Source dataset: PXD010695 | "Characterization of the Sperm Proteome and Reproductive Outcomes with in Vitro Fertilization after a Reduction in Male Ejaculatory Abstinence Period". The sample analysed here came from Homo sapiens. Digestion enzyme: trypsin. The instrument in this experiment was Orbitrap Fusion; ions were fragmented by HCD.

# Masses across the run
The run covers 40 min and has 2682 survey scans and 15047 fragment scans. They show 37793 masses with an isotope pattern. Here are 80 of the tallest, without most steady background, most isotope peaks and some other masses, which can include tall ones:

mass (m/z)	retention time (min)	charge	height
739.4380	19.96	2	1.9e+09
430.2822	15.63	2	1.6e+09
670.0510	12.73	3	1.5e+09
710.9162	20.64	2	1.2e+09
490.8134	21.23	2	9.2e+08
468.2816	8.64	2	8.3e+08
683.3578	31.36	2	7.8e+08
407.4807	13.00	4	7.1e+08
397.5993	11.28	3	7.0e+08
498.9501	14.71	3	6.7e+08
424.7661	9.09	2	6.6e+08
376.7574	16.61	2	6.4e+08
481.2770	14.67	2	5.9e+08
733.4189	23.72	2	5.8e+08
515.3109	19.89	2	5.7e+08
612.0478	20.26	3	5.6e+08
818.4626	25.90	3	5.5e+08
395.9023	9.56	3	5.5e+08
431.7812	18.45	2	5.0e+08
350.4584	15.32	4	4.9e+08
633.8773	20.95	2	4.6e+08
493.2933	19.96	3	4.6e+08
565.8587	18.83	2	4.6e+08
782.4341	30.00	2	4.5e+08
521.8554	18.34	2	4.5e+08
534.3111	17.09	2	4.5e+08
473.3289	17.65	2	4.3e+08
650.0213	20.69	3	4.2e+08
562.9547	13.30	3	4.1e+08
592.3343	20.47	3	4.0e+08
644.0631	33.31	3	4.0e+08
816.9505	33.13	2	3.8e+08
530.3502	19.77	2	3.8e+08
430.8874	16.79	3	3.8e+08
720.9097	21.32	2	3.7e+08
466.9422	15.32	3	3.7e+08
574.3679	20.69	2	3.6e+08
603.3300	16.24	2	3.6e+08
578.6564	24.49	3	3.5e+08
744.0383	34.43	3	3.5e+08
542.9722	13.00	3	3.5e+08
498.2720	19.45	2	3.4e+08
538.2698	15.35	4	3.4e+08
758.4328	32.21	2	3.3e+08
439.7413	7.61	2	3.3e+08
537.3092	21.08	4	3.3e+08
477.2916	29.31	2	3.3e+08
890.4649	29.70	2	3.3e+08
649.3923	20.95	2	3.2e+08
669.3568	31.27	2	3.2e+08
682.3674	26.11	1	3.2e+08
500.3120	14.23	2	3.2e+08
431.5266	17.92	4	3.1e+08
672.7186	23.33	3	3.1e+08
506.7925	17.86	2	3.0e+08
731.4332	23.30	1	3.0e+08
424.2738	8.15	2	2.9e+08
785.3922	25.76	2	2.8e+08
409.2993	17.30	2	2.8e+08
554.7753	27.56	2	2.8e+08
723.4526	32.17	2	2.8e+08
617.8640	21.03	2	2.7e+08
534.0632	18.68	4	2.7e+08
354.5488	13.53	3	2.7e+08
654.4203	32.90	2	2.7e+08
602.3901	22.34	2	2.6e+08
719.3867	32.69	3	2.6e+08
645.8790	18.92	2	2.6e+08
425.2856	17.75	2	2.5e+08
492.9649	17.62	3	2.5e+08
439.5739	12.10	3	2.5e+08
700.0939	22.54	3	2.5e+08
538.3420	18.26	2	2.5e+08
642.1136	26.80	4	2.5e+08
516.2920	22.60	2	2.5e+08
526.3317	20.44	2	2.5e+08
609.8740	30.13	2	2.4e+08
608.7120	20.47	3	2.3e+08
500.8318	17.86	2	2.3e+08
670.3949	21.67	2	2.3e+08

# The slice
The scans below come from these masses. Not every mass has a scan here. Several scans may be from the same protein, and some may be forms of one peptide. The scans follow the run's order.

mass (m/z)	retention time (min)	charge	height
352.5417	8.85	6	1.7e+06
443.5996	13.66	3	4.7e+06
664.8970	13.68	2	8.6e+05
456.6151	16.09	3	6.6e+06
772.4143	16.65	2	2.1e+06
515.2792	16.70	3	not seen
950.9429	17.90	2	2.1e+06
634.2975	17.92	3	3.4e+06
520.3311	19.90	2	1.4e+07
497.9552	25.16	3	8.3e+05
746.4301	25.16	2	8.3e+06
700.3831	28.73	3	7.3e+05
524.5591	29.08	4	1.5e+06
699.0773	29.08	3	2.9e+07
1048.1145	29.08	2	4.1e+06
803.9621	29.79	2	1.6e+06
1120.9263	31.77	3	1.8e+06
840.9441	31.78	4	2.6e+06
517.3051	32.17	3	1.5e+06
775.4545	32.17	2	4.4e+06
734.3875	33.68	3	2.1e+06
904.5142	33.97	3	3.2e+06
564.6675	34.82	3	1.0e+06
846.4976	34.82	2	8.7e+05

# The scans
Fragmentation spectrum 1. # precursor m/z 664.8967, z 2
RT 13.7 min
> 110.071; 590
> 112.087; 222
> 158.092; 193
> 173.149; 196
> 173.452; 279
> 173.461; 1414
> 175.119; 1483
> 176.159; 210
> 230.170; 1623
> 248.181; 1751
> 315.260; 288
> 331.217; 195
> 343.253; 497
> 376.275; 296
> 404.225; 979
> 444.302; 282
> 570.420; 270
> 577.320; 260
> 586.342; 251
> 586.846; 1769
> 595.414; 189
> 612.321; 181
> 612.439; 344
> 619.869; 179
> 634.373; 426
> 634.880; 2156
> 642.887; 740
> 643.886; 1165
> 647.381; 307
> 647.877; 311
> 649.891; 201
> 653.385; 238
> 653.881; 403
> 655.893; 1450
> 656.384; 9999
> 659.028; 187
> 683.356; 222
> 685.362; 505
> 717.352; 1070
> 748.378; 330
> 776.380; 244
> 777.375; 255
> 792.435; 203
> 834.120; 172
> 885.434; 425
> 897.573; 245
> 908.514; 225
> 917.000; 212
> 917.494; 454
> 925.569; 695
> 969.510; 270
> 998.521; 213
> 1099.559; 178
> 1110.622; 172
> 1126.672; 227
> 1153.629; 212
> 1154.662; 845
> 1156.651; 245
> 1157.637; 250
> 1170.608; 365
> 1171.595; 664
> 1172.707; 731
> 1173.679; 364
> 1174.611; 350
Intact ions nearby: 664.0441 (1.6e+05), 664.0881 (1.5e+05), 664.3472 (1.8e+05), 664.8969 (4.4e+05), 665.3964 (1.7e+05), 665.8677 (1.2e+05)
Peaks accounted for: y1 at 175.119, y4 at 404.225, y7 at 717.352, b1 at 343.253, b3 at 612.439, b6 at 925.569, y1-17 at 158.092, y9-17 at 969.510, b3-17 at 595.414, a1 at 315.260, a6 at 897.573, precursor-18(2+) at 655.893, precursor-17(2+) at 656.384, immonium R-17 at 112.087, intact tag at 230.170
Assignment: [TMT6plex]-IIRPSETAGR
Certainty: 90%
Other possibilities: -

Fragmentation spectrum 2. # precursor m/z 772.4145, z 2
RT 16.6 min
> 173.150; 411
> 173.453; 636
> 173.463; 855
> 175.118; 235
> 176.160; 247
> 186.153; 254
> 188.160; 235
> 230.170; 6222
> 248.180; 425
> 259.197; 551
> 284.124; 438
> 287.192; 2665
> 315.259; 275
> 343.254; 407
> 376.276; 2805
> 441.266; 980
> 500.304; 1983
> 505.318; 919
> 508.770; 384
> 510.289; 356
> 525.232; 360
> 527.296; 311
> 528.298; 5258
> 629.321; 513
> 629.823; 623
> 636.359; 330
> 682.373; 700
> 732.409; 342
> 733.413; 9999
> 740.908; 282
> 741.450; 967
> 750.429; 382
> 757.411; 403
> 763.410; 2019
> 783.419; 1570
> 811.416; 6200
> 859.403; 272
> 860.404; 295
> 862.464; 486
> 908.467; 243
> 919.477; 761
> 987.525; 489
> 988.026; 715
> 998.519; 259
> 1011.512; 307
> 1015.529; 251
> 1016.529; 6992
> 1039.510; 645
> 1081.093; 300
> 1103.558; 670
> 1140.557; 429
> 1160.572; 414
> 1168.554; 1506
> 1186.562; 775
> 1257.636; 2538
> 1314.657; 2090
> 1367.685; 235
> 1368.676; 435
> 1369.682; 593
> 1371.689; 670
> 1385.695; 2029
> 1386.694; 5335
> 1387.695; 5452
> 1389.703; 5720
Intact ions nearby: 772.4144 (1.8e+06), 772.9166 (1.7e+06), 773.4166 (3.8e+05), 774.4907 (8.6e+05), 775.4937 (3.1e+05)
Peaks accounted for: y1 at 376.276, y2 at 505.318, y3 at 636.359, y4 at 733.413, y6 at 919.477, y7 at 1016.529, y7(2+) at 508.770, y8 at 1103.558, y10 at 1257.636, y10(2+) at 629.321, b1 at 287.192, b3 at 441.266, b4 at 528.298, b6 at 682.373, b7 at 811.416, b8 at 908.467, b9 at 1039.510, b10 at 1168.554, y7-18 at 998.519, b4-18 at 510.289, a1 at 259.197, a4 at 500.304, a7 at 783.419, a9 at 1011.512, a10 at 1140.557, precursor-18(2+) at 763.410, internal-PGE at 284.124, internal-PGSPGE at 525.232, intact tag at 230.170, y10(2+) isotope at 629.823
Assignment: [TMT6plex]-GPGSPGEPMEK[TMT6plex]
Certainty: 99%
Other possibilities: -

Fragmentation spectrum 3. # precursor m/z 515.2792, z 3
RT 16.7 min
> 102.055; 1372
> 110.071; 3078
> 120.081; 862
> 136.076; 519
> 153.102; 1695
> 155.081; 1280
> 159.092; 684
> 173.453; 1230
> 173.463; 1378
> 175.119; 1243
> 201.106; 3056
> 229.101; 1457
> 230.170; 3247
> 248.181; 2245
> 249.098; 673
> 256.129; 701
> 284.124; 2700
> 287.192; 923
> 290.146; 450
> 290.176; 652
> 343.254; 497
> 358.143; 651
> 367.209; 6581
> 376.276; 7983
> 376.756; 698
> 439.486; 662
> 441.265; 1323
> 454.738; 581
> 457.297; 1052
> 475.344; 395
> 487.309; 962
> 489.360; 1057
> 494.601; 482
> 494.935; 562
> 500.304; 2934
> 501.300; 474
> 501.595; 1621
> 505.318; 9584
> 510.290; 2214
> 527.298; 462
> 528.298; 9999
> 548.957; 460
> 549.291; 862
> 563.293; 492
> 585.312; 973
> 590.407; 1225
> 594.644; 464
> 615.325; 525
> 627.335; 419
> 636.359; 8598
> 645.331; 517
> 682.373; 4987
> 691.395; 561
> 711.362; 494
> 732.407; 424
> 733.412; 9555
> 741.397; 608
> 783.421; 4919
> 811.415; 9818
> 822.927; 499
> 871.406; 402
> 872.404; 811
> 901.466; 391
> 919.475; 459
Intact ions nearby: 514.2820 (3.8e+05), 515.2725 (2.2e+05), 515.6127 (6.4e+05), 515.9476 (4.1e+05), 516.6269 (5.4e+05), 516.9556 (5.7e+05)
The same neutral mass as scan 2, in a different charge state and at about the same time. Shared peaks include that scan's b4, b6, b7, y1, y2, y3, y4 and y6.
Peaks accounted for: y1 at 376.276, y2 at 505.318, y3 at 636.359, y4 at 733.412, y4(2+) at 367.209, y6 at 919.475, b1 at 287.192, b3 at 441.265, b4 at 528.298, b6 at 682.373, b7 at 811.415, y2-18 at 487.309, y6-18 at 901.466, b4-18 at 510.290, a4 at 500.304, a7 at 783.421, internal-PG at 155.081, internal-PM-28 at 201.106, internal-PM at 229.101, internal-PGE at 284.124, internal-EPM at 358.143, immonium E at 102.055, intact tag at 230.170
Assignment: [TMT6plex]-GPGSPGEPMEK[TMT6plex]
Certainty: 99%
Other possibilities: -

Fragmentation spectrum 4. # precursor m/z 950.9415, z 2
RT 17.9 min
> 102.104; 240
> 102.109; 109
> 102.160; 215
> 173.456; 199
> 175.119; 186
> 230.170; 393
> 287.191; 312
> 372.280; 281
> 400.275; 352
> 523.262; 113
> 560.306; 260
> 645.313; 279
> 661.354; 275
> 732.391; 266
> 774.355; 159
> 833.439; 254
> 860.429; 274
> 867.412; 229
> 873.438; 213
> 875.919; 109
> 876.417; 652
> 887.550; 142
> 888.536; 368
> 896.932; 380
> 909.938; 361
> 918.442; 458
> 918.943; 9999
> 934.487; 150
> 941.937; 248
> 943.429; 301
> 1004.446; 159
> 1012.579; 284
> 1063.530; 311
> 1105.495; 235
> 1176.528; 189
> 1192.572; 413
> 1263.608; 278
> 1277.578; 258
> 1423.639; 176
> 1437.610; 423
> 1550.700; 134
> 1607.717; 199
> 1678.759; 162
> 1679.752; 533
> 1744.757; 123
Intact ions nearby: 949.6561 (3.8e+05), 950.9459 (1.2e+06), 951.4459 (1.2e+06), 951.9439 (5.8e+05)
Peaks accounted for: y1 at 175.119, b1 at 287.191, b2 at 400.275, b3 at 560.306, b4 at 661.354, b5 at 732.391, b6 at 833.439, b7 at 934.487, b8 at 1063.530, b9 at 1192.572, b10 at 1263.608, b11 at 1423.639, y6-64 at 645.313, y7-64 at 774.355, y9-64 at 1004.446, y10-64 at 1105.495, y11-64 at 1176.528, y12-64 at 1277.578, y13-64 at 1437.610, y14-64 at 1550.700, a2 at 372.280, precursor-64(2+) at 918.943, precursor-18(2+) at 941.937, intact tag at 230.170
Assignment: [TMT6plex]-GIC[Carbamidomethyl]TATTEEAC[Carbamidomethyl]M[Oxidation]VGR
Certainty: 99%
Other possibilities: -

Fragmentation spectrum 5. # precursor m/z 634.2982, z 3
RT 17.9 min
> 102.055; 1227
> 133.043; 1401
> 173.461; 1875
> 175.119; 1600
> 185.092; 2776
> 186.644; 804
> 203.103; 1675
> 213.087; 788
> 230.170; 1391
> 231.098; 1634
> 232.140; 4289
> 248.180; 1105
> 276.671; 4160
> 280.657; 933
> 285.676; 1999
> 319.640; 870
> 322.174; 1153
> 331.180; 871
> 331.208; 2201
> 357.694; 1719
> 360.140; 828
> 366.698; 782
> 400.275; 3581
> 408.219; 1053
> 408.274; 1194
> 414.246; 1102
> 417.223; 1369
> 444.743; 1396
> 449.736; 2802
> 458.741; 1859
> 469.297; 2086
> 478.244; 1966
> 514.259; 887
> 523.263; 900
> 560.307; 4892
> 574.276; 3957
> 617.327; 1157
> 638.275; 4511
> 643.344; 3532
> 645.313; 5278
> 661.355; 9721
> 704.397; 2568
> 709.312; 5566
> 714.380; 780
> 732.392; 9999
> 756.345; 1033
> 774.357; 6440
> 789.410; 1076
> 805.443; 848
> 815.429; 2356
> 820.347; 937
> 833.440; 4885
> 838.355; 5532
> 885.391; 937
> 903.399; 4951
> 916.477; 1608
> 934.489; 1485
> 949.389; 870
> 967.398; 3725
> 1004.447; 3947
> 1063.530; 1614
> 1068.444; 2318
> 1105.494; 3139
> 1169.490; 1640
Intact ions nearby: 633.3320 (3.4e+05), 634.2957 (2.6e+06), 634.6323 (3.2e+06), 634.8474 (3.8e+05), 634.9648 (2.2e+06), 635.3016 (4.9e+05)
Same neutral mass as scan 4, at another charge and at about the same time. The peaks in common include that scan's b2, b3, b4, b5, b6, b7, b8 and y1.
Peaks accounted for: y1 at 175.119, y2 at 232.140, y3 at 331.208, y4 at 478.244, y5 at 638.275, y5(2+) at 319.640, y6 at 709.312, y7 at 838.355, y8 at 967.398, y9 at 1068.444, y10 at 1169.490, b2 at 400.275, b3 at 560.307, b4 at 661.355, b5 at 732.392, b6 at 833.440, b7 at 934.489, b8 at 1063.530, y4-64 at 414.246, y5-64 at 574.276, y6-64 at 645.313, y7-64 at 774.357, y7-18 at 820.347, y8-64 at 903.399, y8-18 at 949.389, y9-64 at 1004.447, y10-64 at 1105.494, b4-18 at 643.344, b5-18 at 714.380, b6-18 at 815.429, b7-18 at 916.477, a5 at 704.397, a6 at 805.443, internal-TT-18 at 185.092, internal-TT at 203.103, internal-TE-18 at 213.087, internal-TE at 231.098, internal-TEE at 360.140, immonium E at 102.055, immonium C(cam) at 133.043, intact tag at 230.170
Assignment: [TMT6plex]-GIC[Carbamidomethyl]TATTEEAC[Carbamidomethyl]M[Oxidation]VGR
Certainty: 99%
Other possibilities: -

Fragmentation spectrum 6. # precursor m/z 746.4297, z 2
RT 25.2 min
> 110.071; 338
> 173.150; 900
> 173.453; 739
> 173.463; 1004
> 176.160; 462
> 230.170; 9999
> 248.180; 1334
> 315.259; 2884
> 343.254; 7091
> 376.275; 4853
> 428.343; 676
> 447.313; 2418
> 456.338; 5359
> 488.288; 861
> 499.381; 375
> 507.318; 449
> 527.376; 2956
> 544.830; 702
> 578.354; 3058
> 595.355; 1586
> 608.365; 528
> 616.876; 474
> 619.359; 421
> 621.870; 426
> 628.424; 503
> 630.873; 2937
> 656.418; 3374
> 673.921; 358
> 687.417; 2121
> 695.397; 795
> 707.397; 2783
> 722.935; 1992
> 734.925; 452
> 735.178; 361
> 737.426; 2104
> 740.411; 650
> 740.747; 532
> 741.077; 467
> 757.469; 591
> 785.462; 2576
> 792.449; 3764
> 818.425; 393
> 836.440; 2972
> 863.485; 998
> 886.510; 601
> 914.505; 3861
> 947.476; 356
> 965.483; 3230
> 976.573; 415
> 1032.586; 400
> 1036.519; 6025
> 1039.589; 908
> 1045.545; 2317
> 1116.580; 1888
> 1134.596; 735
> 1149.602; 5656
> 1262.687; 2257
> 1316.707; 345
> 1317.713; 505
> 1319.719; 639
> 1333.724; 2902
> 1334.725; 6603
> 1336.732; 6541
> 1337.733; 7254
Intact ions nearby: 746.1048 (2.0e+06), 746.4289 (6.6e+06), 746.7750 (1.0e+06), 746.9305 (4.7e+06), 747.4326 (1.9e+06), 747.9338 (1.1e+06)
Peaks accounted for: y1 at 376.275, y2 at 447.313, y3 at 578.354, y4 at 707.397, y5 at 836.440, y6 at 965.483, y7 at 1036.519, y8 at 1149.602, b1 at 343.254, b2 at 456.338, b3 at 527.376, b4 at 656.418, b5 at 785.462, b6 at 914.505, b7 at 1045.545, b8 at 1116.580, y5-18 at 818.425, y6-18 at 947.476, a1 at 315.259, a2 at 428.343, a3 at 499.381, a4 at 628.424, a5 at 757.469, a6 at 886.510, precursor-18(2+) at 737.426, intact tag at 230.170
Assignment: [TMT6plex]-LLAEEEMAK[TMT6plex]
Certainty: 99%
Other possibilities: -
Probably co-isolated: [TMT6plex]-MQK[TMT6plex]EITALAPSTMK[TMT6plex] (3+, m/z 746.11): y2 at 507.318, y3 at 608.365, y4 at 695.397, y5 at 792.449, y6 at 863.485, y7 at 976.573

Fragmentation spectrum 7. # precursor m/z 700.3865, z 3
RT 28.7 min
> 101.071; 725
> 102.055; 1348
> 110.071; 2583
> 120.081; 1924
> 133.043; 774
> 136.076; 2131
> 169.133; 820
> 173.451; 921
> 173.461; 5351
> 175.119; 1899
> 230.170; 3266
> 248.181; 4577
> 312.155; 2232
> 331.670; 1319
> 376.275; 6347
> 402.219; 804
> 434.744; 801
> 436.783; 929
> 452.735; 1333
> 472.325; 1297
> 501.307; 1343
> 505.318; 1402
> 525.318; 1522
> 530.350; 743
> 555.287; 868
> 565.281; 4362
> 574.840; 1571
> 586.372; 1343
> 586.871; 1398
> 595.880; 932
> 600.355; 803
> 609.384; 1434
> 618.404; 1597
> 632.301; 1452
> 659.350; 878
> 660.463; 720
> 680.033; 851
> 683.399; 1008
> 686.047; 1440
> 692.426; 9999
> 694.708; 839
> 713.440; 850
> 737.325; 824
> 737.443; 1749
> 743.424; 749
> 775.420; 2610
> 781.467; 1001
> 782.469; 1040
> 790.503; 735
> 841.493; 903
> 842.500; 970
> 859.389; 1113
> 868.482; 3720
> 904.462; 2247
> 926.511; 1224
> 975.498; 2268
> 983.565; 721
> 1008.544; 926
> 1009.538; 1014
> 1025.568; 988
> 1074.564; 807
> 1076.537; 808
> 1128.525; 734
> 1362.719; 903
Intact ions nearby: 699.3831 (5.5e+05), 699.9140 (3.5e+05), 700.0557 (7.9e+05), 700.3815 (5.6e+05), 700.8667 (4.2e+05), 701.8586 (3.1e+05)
Peaks accounted for: y1 at 175.119, y4 at 472.325, y5 at 609.384, y6 at 737.443, y7 at 868.482, y7(2+) at 434.744, b2 at 402.219, b3 at 565.281, b5 at 775.420, b6 at 904.462, b7 at 975.498, b8 at 1074.564, immonium Q at 101.071, immonium E at 102.055, immonium H at 110.071, immonium Y at 136.076, intact tag at 230.170
Assignment: [TMT6plex]-GDYPLEAVRMQHLIAR at M+1
Certainty: 99%
Other possibilities: -

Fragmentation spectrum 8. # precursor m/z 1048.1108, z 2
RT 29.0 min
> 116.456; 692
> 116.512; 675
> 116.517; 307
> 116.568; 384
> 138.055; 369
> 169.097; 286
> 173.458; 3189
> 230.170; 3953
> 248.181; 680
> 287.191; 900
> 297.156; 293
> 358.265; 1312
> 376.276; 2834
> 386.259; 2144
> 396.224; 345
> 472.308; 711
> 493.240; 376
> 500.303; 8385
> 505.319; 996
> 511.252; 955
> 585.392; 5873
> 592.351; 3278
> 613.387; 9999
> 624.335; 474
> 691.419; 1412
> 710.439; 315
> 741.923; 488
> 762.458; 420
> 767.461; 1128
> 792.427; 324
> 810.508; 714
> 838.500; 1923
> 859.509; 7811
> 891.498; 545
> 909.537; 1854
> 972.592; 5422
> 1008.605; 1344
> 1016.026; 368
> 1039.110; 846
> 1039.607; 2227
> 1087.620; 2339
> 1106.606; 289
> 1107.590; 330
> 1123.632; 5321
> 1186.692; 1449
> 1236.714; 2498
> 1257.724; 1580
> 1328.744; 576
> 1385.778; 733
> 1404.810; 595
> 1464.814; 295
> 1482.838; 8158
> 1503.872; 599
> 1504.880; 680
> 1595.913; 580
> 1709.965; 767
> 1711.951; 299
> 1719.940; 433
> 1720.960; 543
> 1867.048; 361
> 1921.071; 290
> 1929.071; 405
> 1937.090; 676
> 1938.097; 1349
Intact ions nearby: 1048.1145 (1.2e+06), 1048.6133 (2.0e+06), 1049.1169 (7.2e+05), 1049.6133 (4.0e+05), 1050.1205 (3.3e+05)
Peaks accounted for: y1 at 376.276, y2 at 505.319, y3 at 592.351, y4 at 691.419, y5 at 762.458, y6 at 859.509, y7 at 972.592, y8 at 1087.620, y9 at 1186.692, y10 at 1257.724, y12 at 1385.778, y13 at 1482.838, y13(2+) at 741.923, y14 at 1595.913, y15 at 1709.965, b1 at 287.191, b2 at 386.259, b3 at 500.303, b4 at 613.387, b5 at 710.439, b6 at 767.461, b7 at 838.500, b8 at 909.537, b9 at 1008.605, b10 at 1123.632, b11 at 1236.714, b13 at 1404.810, b14 at 1503.872, b16 at 1719.940, y13-18 at 1464.814, b10-17 at 1106.606, a2 at 358.265, a3 at 472.308, a4 at 585.392, a7 at 810.508, precursor-18(2+) at 1039.110, precursor-17(2+) at 1039.607, internal-PA at 169.097, internal-PGAA at 297.156, internal-PGAAV at 396.224, internal-PGAAVD at 511.252, intact tag at 230.170, b14 isotope at 1504.880
Assignment: [TMT6plex]-GVNLPGAAVDLPAVSEK[TMT6plex]
Certainty: 99%
Other possibilities: -

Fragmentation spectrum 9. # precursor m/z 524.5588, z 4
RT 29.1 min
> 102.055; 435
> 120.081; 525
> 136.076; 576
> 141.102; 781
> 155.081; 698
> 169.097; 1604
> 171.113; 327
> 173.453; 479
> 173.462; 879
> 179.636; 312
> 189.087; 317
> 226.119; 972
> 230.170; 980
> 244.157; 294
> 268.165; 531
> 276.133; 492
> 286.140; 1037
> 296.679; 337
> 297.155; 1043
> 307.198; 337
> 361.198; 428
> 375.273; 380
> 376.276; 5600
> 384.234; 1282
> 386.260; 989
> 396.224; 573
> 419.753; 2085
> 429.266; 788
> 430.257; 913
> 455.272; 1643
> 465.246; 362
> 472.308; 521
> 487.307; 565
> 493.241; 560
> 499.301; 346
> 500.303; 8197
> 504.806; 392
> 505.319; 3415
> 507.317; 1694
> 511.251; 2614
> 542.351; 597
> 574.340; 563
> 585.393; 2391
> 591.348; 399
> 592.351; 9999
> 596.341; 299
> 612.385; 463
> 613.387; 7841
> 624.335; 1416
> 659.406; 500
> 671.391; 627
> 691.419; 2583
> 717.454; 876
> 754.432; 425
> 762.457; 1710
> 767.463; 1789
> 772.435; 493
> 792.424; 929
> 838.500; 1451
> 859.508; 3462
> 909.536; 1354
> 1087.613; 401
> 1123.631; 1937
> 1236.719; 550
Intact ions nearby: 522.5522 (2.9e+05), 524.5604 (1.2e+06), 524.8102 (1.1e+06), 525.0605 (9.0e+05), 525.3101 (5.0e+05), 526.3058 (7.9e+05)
Same neutral mass as scan 8, at another charge and at about the same time. The peaks in common include that scan's b11, y1, y2, y3, y4, y5, y6 and y8.
Peaks accounted for: y1 at 376.276, y2 at 505.319, y3 at 592.351, y3(2+) at 296.679, y4 at 691.419, y5 at 762.457, y6 at 859.508, y6(2+) at 430.257, y8 at 1087.613, b2 at 386.260, b3 at 500.303, b4 at 613.387, b6 at 767.463, b7 at 838.500, b8 at 909.536, b10 at 1123.631, b11 at 1236.719, y2-18 at 487.307, y2-18(2+) at 244.157, y3-18 at 574.340, a3 at 472.308, a4 at 585.393, internal-PA-28 at 141.102, internal-PG at 155.081, internal-PA at 169.097, internal-AV at 171.113, internal-PGA at 226.119, internal-LPG at 268.165, internal-AVD at 286.140, internal-PGAA at 297.155, internal-PGAAV at 396.224, internal-PGAAVD at 511.251, immonium E at 102.055, intact tag at 230.170
Assignment: [TMT6plex]-GVNLPGAAVDLPAVSEK[TMT6plex]
Certainty: 99%
Other possibilities: -

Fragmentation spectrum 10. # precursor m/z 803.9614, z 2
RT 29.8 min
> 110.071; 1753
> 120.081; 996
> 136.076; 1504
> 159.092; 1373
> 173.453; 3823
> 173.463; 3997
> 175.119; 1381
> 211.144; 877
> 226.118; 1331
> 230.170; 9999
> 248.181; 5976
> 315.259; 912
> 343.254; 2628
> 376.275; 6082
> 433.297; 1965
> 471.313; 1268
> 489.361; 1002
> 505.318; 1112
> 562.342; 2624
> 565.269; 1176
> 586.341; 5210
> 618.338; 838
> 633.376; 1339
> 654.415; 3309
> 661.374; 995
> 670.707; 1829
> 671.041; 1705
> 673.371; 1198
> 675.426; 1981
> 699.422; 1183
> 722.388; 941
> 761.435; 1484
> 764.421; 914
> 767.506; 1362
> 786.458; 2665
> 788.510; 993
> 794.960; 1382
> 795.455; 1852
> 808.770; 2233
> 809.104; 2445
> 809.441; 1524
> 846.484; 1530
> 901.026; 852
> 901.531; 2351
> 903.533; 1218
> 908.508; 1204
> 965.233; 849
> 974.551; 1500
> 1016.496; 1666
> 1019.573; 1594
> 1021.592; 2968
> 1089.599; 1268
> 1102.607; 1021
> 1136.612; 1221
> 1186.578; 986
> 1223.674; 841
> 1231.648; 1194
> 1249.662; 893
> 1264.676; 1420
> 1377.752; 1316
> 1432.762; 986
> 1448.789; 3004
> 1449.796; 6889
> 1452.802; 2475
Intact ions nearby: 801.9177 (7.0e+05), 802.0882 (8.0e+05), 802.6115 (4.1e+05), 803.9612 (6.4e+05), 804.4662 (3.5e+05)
Peaks accounted for: y1 at 376.275, y2 at 505.318, y3 at 633.376, y4 at 761.435, y5 at 908.508, y6 at 1021.592, y7 at 1136.612, y8 at 1264.676, b1 at 343.254, b2 at 471.313, b3 at 586.341, b4 at 699.422, b5 at 846.484, b6 at 974.551, b7 at 1102.607, b8 at 1231.648, a1 at 315.259, precursor-18(2+) at 794.960, precursor-17(2+) at 795.455, immonium F at 120.081, intact tag at 230.170
Assignment: [TMT6plex]-LQDLFQQEK[TMT6plex]
Certainty: 99%
Other possibilities: -

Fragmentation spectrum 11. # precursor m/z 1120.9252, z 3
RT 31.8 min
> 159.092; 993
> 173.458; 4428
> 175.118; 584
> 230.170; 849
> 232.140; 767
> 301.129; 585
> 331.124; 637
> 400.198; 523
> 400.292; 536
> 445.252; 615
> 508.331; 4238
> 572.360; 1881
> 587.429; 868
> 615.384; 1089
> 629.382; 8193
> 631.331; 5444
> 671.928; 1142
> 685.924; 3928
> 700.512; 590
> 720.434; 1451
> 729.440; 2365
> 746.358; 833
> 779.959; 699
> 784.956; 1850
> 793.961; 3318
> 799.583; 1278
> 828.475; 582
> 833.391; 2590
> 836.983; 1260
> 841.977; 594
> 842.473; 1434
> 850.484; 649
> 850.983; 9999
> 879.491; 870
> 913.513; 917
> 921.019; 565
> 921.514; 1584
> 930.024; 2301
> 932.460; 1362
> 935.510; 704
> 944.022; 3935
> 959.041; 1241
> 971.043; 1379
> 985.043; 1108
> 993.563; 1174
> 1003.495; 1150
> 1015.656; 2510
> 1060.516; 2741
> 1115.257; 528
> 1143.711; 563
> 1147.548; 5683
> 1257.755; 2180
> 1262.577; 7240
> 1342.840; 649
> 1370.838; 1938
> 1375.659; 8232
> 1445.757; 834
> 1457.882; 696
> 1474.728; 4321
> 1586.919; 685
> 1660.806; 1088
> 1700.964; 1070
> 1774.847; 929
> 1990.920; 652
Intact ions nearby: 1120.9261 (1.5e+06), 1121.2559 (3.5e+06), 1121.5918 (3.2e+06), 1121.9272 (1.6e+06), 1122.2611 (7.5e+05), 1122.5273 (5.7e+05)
Peaks accounted for: y1 at 175.118, y2 at 232.140, y4 at 445.252, y5 at 631.331, y6 at 746.358, y7 at 833.391, y8 at 932.460, y9 at 1003.495, y10 at 1060.516, y11 at 1147.548, y12 at 1262.577, y13 at 1375.659, y14 at 1474.728, y15 at 1660.806, y16 at 1774.847, y18 at 1990.920, b1 at 587.429, b2 at 700.512, b3 at 799.583, b3(2+) at 400.292, b5 at 1015.656, b5(2+) at 508.331, b6 at 1143.711, b6(2+) at 572.360, b7 at 1257.755, b7(2+) at 629.382, b8 at 1370.838, b8(2+) at 685.924, b9 at 1457.882, b9(2+) at 729.440, b10 at 1586.919, b10(2+) at 793.961, b11 at 1700.964, b11(2+) at 850.983, b12(2+) at 944.022, b13(2+) at 993.563, b9-18(2+) at 720.434, b10-18(2+) at 784.956, b11-18(2+) at 841.977, b11-17(2+) at 842.473, b12-17(2+) at 935.510, b13-17(2+) at 985.043, a8 at 1342.840, precursor-17(3+) at 1115.257, internal-NW at 301.129, internal-SEN at 331.124, internal-NWV at 400.198, immonium W at 159.092, intact tag at 230.170
Assignment: [TMT6plex]-K[TMT6plex]LVTDQNISENWVIDSGAVSDWNVGR
Certainty: 99%
Other possibilities: -

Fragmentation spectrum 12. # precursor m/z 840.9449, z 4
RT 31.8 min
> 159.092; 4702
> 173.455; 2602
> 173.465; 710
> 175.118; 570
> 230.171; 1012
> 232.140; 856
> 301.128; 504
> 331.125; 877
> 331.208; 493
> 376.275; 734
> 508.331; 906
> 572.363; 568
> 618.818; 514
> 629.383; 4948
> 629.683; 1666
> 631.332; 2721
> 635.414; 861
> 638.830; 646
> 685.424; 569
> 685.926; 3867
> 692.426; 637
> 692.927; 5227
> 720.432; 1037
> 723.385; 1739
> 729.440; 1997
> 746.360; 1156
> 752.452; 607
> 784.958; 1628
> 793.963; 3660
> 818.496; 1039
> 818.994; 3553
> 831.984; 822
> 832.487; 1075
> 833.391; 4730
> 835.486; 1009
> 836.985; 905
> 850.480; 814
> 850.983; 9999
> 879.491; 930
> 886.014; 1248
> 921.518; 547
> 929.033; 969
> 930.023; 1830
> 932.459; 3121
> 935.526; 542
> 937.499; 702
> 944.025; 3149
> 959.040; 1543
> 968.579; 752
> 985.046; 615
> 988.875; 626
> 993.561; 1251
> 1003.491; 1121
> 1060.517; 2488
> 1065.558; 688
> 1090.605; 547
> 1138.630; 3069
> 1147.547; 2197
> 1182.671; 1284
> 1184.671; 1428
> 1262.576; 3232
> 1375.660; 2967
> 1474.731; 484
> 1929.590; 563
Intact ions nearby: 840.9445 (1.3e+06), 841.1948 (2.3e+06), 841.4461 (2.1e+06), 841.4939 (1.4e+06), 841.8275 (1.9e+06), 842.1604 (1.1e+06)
Same neutral mass as scan 11, at another charge and at about the same time. The peaks in common include scan 11's y7, y8, y9, y10, y11, y12, y13 and y14.
Peaks accounted for: y1 at 175.118, y2 at 232.140, y3 at 331.208, y5 at 631.332, y6 at 746.360, y7 at 833.391, y8 at 932.459, y9 at 1003.491, y10 at 1060.517, y11 at 1147.547, y12 at 1262.576, y13 at 1375.660, y14 at 1474.731, b5(2+) at 508.331, b6(2+) at 572.363, b7(2+) at 629.383, b8(2+) at 685.926, b9(2+) at 729.440, b10(2+) at 793.963, b11(2+) at 850.983, b12(2+) at 944.025, b13(2+) at 993.561, b9-18(2+) at 720.432, b10-18(2+) at 784.958, b13-17(2+) at 985.046, internal-NW at 301.128, internal-SEN at 331.125, immonium W at 159.092, intact tag at 230.171
Assignment: [TMT6plex]-K[TMT6plex]LVTDQNISENWVIDSGAVSDWNVGR
Certainty: 99%
Other possibilities: -

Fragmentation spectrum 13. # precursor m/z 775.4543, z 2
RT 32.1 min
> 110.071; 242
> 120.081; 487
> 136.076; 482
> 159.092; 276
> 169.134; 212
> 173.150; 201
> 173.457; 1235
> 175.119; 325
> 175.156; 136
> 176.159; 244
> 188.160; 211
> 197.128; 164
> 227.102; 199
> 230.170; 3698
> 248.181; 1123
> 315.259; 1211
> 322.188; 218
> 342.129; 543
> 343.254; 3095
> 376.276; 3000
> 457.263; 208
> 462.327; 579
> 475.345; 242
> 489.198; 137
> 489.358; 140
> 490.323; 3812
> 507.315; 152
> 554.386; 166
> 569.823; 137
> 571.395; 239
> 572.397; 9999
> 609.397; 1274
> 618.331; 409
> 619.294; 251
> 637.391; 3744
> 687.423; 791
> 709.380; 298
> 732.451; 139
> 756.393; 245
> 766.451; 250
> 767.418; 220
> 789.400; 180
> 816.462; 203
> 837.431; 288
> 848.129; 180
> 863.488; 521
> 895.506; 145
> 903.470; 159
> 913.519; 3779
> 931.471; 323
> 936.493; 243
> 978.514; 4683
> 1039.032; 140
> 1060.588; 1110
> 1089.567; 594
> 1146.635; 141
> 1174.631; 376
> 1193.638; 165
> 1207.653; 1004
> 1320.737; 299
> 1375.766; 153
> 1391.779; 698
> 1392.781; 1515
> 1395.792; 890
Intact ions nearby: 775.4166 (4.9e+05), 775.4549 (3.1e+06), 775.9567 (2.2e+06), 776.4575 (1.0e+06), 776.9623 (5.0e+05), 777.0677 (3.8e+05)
Peaks accounted for: y1 at 376.276, y2 at 475.345, y3 at 572.397, y4 at 687.423, y5 at 816.462, y6 at 913.519, y6(2+) at 457.263, y7 at 1060.588, y8 at 1207.653, b1 at 343.254, b2 at 490.323, b3 at 637.391, b5 at 863.488, b6 at 978.514, b8 at 1174.631, y3-18 at 554.386, y6-18 at 895.506, a1 at 315.259, a2 at 462.327, a3 at 609.397, a8 at 1146.635, precursor-18(2+) at 766.451, internal-PV-28 at 169.134, internal-PV at 197.128, internal-PE at 227.102, internal-PED at 342.129, internal-FPED at 489.198, immonium F at 120.081, intact tag at 230.170
Assignment: [TMT6plex]-LFFPEDPVK[TMT6plex]
Certainty: 99%
Other possibilities: -

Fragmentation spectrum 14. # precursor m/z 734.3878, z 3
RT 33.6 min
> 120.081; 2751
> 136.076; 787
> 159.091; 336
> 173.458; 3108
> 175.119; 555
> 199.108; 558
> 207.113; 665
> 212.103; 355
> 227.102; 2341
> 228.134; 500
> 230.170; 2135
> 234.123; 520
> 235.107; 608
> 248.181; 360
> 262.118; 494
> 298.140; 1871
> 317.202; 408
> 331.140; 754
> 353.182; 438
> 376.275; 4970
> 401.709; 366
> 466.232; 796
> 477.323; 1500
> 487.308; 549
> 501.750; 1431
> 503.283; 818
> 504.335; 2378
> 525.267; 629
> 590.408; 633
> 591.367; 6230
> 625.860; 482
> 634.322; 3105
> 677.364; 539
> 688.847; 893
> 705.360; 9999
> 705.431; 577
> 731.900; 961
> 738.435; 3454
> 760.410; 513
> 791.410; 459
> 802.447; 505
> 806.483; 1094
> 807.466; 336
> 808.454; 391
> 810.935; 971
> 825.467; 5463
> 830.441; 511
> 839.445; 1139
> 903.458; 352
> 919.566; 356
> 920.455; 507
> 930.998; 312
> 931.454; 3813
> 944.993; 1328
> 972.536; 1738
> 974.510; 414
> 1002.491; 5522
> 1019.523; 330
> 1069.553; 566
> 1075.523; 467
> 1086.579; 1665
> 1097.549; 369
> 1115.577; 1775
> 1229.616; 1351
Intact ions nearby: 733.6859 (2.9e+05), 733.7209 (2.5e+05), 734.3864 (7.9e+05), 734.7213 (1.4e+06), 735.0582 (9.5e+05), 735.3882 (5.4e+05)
Peaks accounted for: y1 at 376.275, y2 at 504.335, y3 at 591.367, y4 at 738.435, y5 at 825.467, y6 at 972.536, y7 at 1086.579, b1 at 317.202, b2 at 503.283, b3 at 634.322, b4 at 705.360, b6 at 931.454, b7 at 1002.491, b8 at 1115.577, b9 at 1229.616, y2-17 at 487.308, y7-17 at 1069.553, a4 at 677.364, a6 at 903.458, internal-PE-28 at 199.108, internal-FS-28 at 207.113, internal-PE at 227.102, internal-LN at 228.134, internal-NF-28 at 234.123, internal-FS at 235.107, internal-NF at 262.118, internal-APE at 298.140, internal-PEALN at 525.267, immonium F at 120.081, immonium W at 159.091, intact tag at 230.170
Assignment: [TMT6plex]-SWMAPEALNFSFSQK[TMT6plex]
Certainty: 99%
Other possibilities: -

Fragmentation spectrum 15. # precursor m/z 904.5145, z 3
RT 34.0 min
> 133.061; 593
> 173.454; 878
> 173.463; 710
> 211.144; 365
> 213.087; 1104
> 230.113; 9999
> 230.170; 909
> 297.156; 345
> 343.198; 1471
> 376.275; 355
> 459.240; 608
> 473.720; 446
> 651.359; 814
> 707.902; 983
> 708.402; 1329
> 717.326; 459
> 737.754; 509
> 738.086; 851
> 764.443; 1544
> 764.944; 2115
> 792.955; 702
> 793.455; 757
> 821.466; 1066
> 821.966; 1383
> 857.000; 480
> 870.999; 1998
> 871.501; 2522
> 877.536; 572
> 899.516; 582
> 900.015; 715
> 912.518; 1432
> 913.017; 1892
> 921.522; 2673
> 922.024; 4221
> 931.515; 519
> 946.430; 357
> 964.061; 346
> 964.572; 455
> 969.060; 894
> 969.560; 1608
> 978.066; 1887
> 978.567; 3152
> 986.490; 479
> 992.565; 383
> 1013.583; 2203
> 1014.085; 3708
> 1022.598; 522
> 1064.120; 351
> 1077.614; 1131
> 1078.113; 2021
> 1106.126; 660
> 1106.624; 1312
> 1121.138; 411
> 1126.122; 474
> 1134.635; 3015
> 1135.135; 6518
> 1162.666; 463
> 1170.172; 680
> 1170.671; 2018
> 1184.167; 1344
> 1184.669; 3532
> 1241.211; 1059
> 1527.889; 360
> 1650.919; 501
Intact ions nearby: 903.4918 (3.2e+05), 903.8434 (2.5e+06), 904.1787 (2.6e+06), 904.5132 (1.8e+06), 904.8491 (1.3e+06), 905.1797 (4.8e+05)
Peaks accounted for: no ion series assigned
Assignment: no reliable match

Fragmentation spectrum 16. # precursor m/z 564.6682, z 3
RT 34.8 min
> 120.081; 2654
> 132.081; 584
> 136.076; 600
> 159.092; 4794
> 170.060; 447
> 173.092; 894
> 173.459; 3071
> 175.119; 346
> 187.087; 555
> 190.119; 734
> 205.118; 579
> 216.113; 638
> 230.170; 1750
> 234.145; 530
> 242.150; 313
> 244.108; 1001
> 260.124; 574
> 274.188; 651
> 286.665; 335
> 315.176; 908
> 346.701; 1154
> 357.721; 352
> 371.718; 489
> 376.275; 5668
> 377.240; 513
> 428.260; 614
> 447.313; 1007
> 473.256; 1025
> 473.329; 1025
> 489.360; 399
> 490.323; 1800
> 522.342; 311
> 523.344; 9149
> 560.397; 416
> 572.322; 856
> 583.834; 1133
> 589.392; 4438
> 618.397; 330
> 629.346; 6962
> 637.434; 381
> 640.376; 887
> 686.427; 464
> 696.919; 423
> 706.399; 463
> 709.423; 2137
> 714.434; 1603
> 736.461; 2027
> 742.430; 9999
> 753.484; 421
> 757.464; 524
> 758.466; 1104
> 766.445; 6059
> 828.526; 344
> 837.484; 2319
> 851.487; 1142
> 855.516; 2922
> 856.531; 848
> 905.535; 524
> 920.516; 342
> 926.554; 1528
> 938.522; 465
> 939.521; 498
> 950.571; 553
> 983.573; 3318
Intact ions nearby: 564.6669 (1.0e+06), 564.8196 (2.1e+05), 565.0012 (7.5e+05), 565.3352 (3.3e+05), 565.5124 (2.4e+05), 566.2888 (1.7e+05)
Peaks accounted for: y1 at 376.275, y2 at 523.344, y3 at 709.423, y4 at 766.445, y5 at 837.484, y6 at 950.571, b2 at 473.256, b3 at 572.322, b4 at 629.346, b5 at 742.430, b6 at 855.516, b7 at 926.554, b8 at 983.573, y3-17(2+) at 346.701, a5 at 714.434, internal-GW-28 at 216.113, internal-LAG at 242.150, internal-GW at 244.108, immonium F at 120.081, immonium W at 159.092, intact tag at 230.170
Assignment: [TMT6plex]-DQVGILAGWFK[TMT6plex]
Certainty: 99%
Other possibilities: -

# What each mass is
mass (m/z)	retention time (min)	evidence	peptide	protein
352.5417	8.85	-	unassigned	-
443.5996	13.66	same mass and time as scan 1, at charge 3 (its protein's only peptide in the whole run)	[TMT6plex]-IIRPSETAGR	POLR2E (rests on one peptide)
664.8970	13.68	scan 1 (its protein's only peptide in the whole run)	[TMT6plex]-IIRPSETAGR	POLR2E (rests on one peptide)
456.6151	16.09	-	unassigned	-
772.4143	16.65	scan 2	[TMT6plex]-GPGSPGEPMEK[TMT6plex]	STKLD1
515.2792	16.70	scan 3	[TMT6plex]-GPGSPGEPMEK[TMT6plex]	STKLD1
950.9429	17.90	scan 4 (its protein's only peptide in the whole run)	[TMT6plex]-GIC[Carbamidomethyl]TATTEEAC[Carbamidomethyl]M[Oxidation]VGR	PATE1 (rests on one peptide)
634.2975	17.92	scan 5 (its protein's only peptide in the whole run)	[TMT6plex]-GIC[Carbamidomethyl]TATTEEAC[Carbamidomethyl]M[Oxidation]VGR	PATE1 (rests on one peptide)
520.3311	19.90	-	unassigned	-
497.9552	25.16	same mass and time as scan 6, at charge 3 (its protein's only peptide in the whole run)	[TMT6plex]-LLAEEEMAK[TMT6plex]	CCDC65 (rests on one peptide)
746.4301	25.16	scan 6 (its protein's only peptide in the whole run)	[TMT6plex]-LLAEEEMAK[TMT6plex]	CCDC65 (rests on one peptide)
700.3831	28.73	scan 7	[TMT6plex]-GDYPLEAVRMQHLIAR at M+1	PKM
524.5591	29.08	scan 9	[TMT6plex]-GVNLPGAAVDLPAVSEK[TMT6plex]	PKM
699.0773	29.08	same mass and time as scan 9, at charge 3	[TMT6plex]-GVNLPGAAVDLPAVSEK[TMT6plex]	PKM
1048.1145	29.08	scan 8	[TMT6plex]-GVNLPGAAVDLPAVSEK[TMT6plex]	PKM
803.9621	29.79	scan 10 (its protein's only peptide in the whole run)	[TMT6plex]-LQDLFQQEK[TMT6plex]	PIKFYVE (rests on one peptide)
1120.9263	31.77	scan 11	[TMT6plex]-K[TMT6plex]LVTDQNISENWVIDSGAVSDWNVGR	a variant or close relative of ACP1
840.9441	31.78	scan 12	[TMT6plex]-K[TMT6plex]LVTDQNISENWVIDSGAVSDWNVGR	a variant or close relative of ACP1
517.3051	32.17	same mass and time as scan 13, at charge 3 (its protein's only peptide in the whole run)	[TMT6plex]-LFFPEDPVK[TMT6plex]	PHYKPL (rests on one peptide)
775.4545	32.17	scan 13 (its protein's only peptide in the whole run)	[TMT6plex]-LFFPEDPVK[TMT6plex]	PHYKPL (rests on one peptide)
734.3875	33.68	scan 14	[TMT6plex]-SWMAPEALNFSFSQK[TMT6plex]	STKLD1
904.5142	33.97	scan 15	unassigned	-
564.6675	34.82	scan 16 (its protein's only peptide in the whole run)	[TMT6plex]-DQVGILAGWFK[TMT6plex]	SAMD4B (rests on one peptide)
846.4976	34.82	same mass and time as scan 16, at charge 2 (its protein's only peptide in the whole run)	[TMT6plex]-DQVGILAGWFK[TMT6plex]	SAMD4B (rests on one peptide)

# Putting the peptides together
- Scans 2, 3 and 14: 2 peptides of Serine/threonine kinase-like domain-containing protein STKLD1 (STKLD1, Q8NE28). These scans cover residues 17-27 and 200-214 of its 680 residues.
- Scans 7, 8 and 9: 2 peptides of Pyruvate kinase PKM (PKM, P14618). These scans cover residues 208-224 and 368-383 of its 531 residues.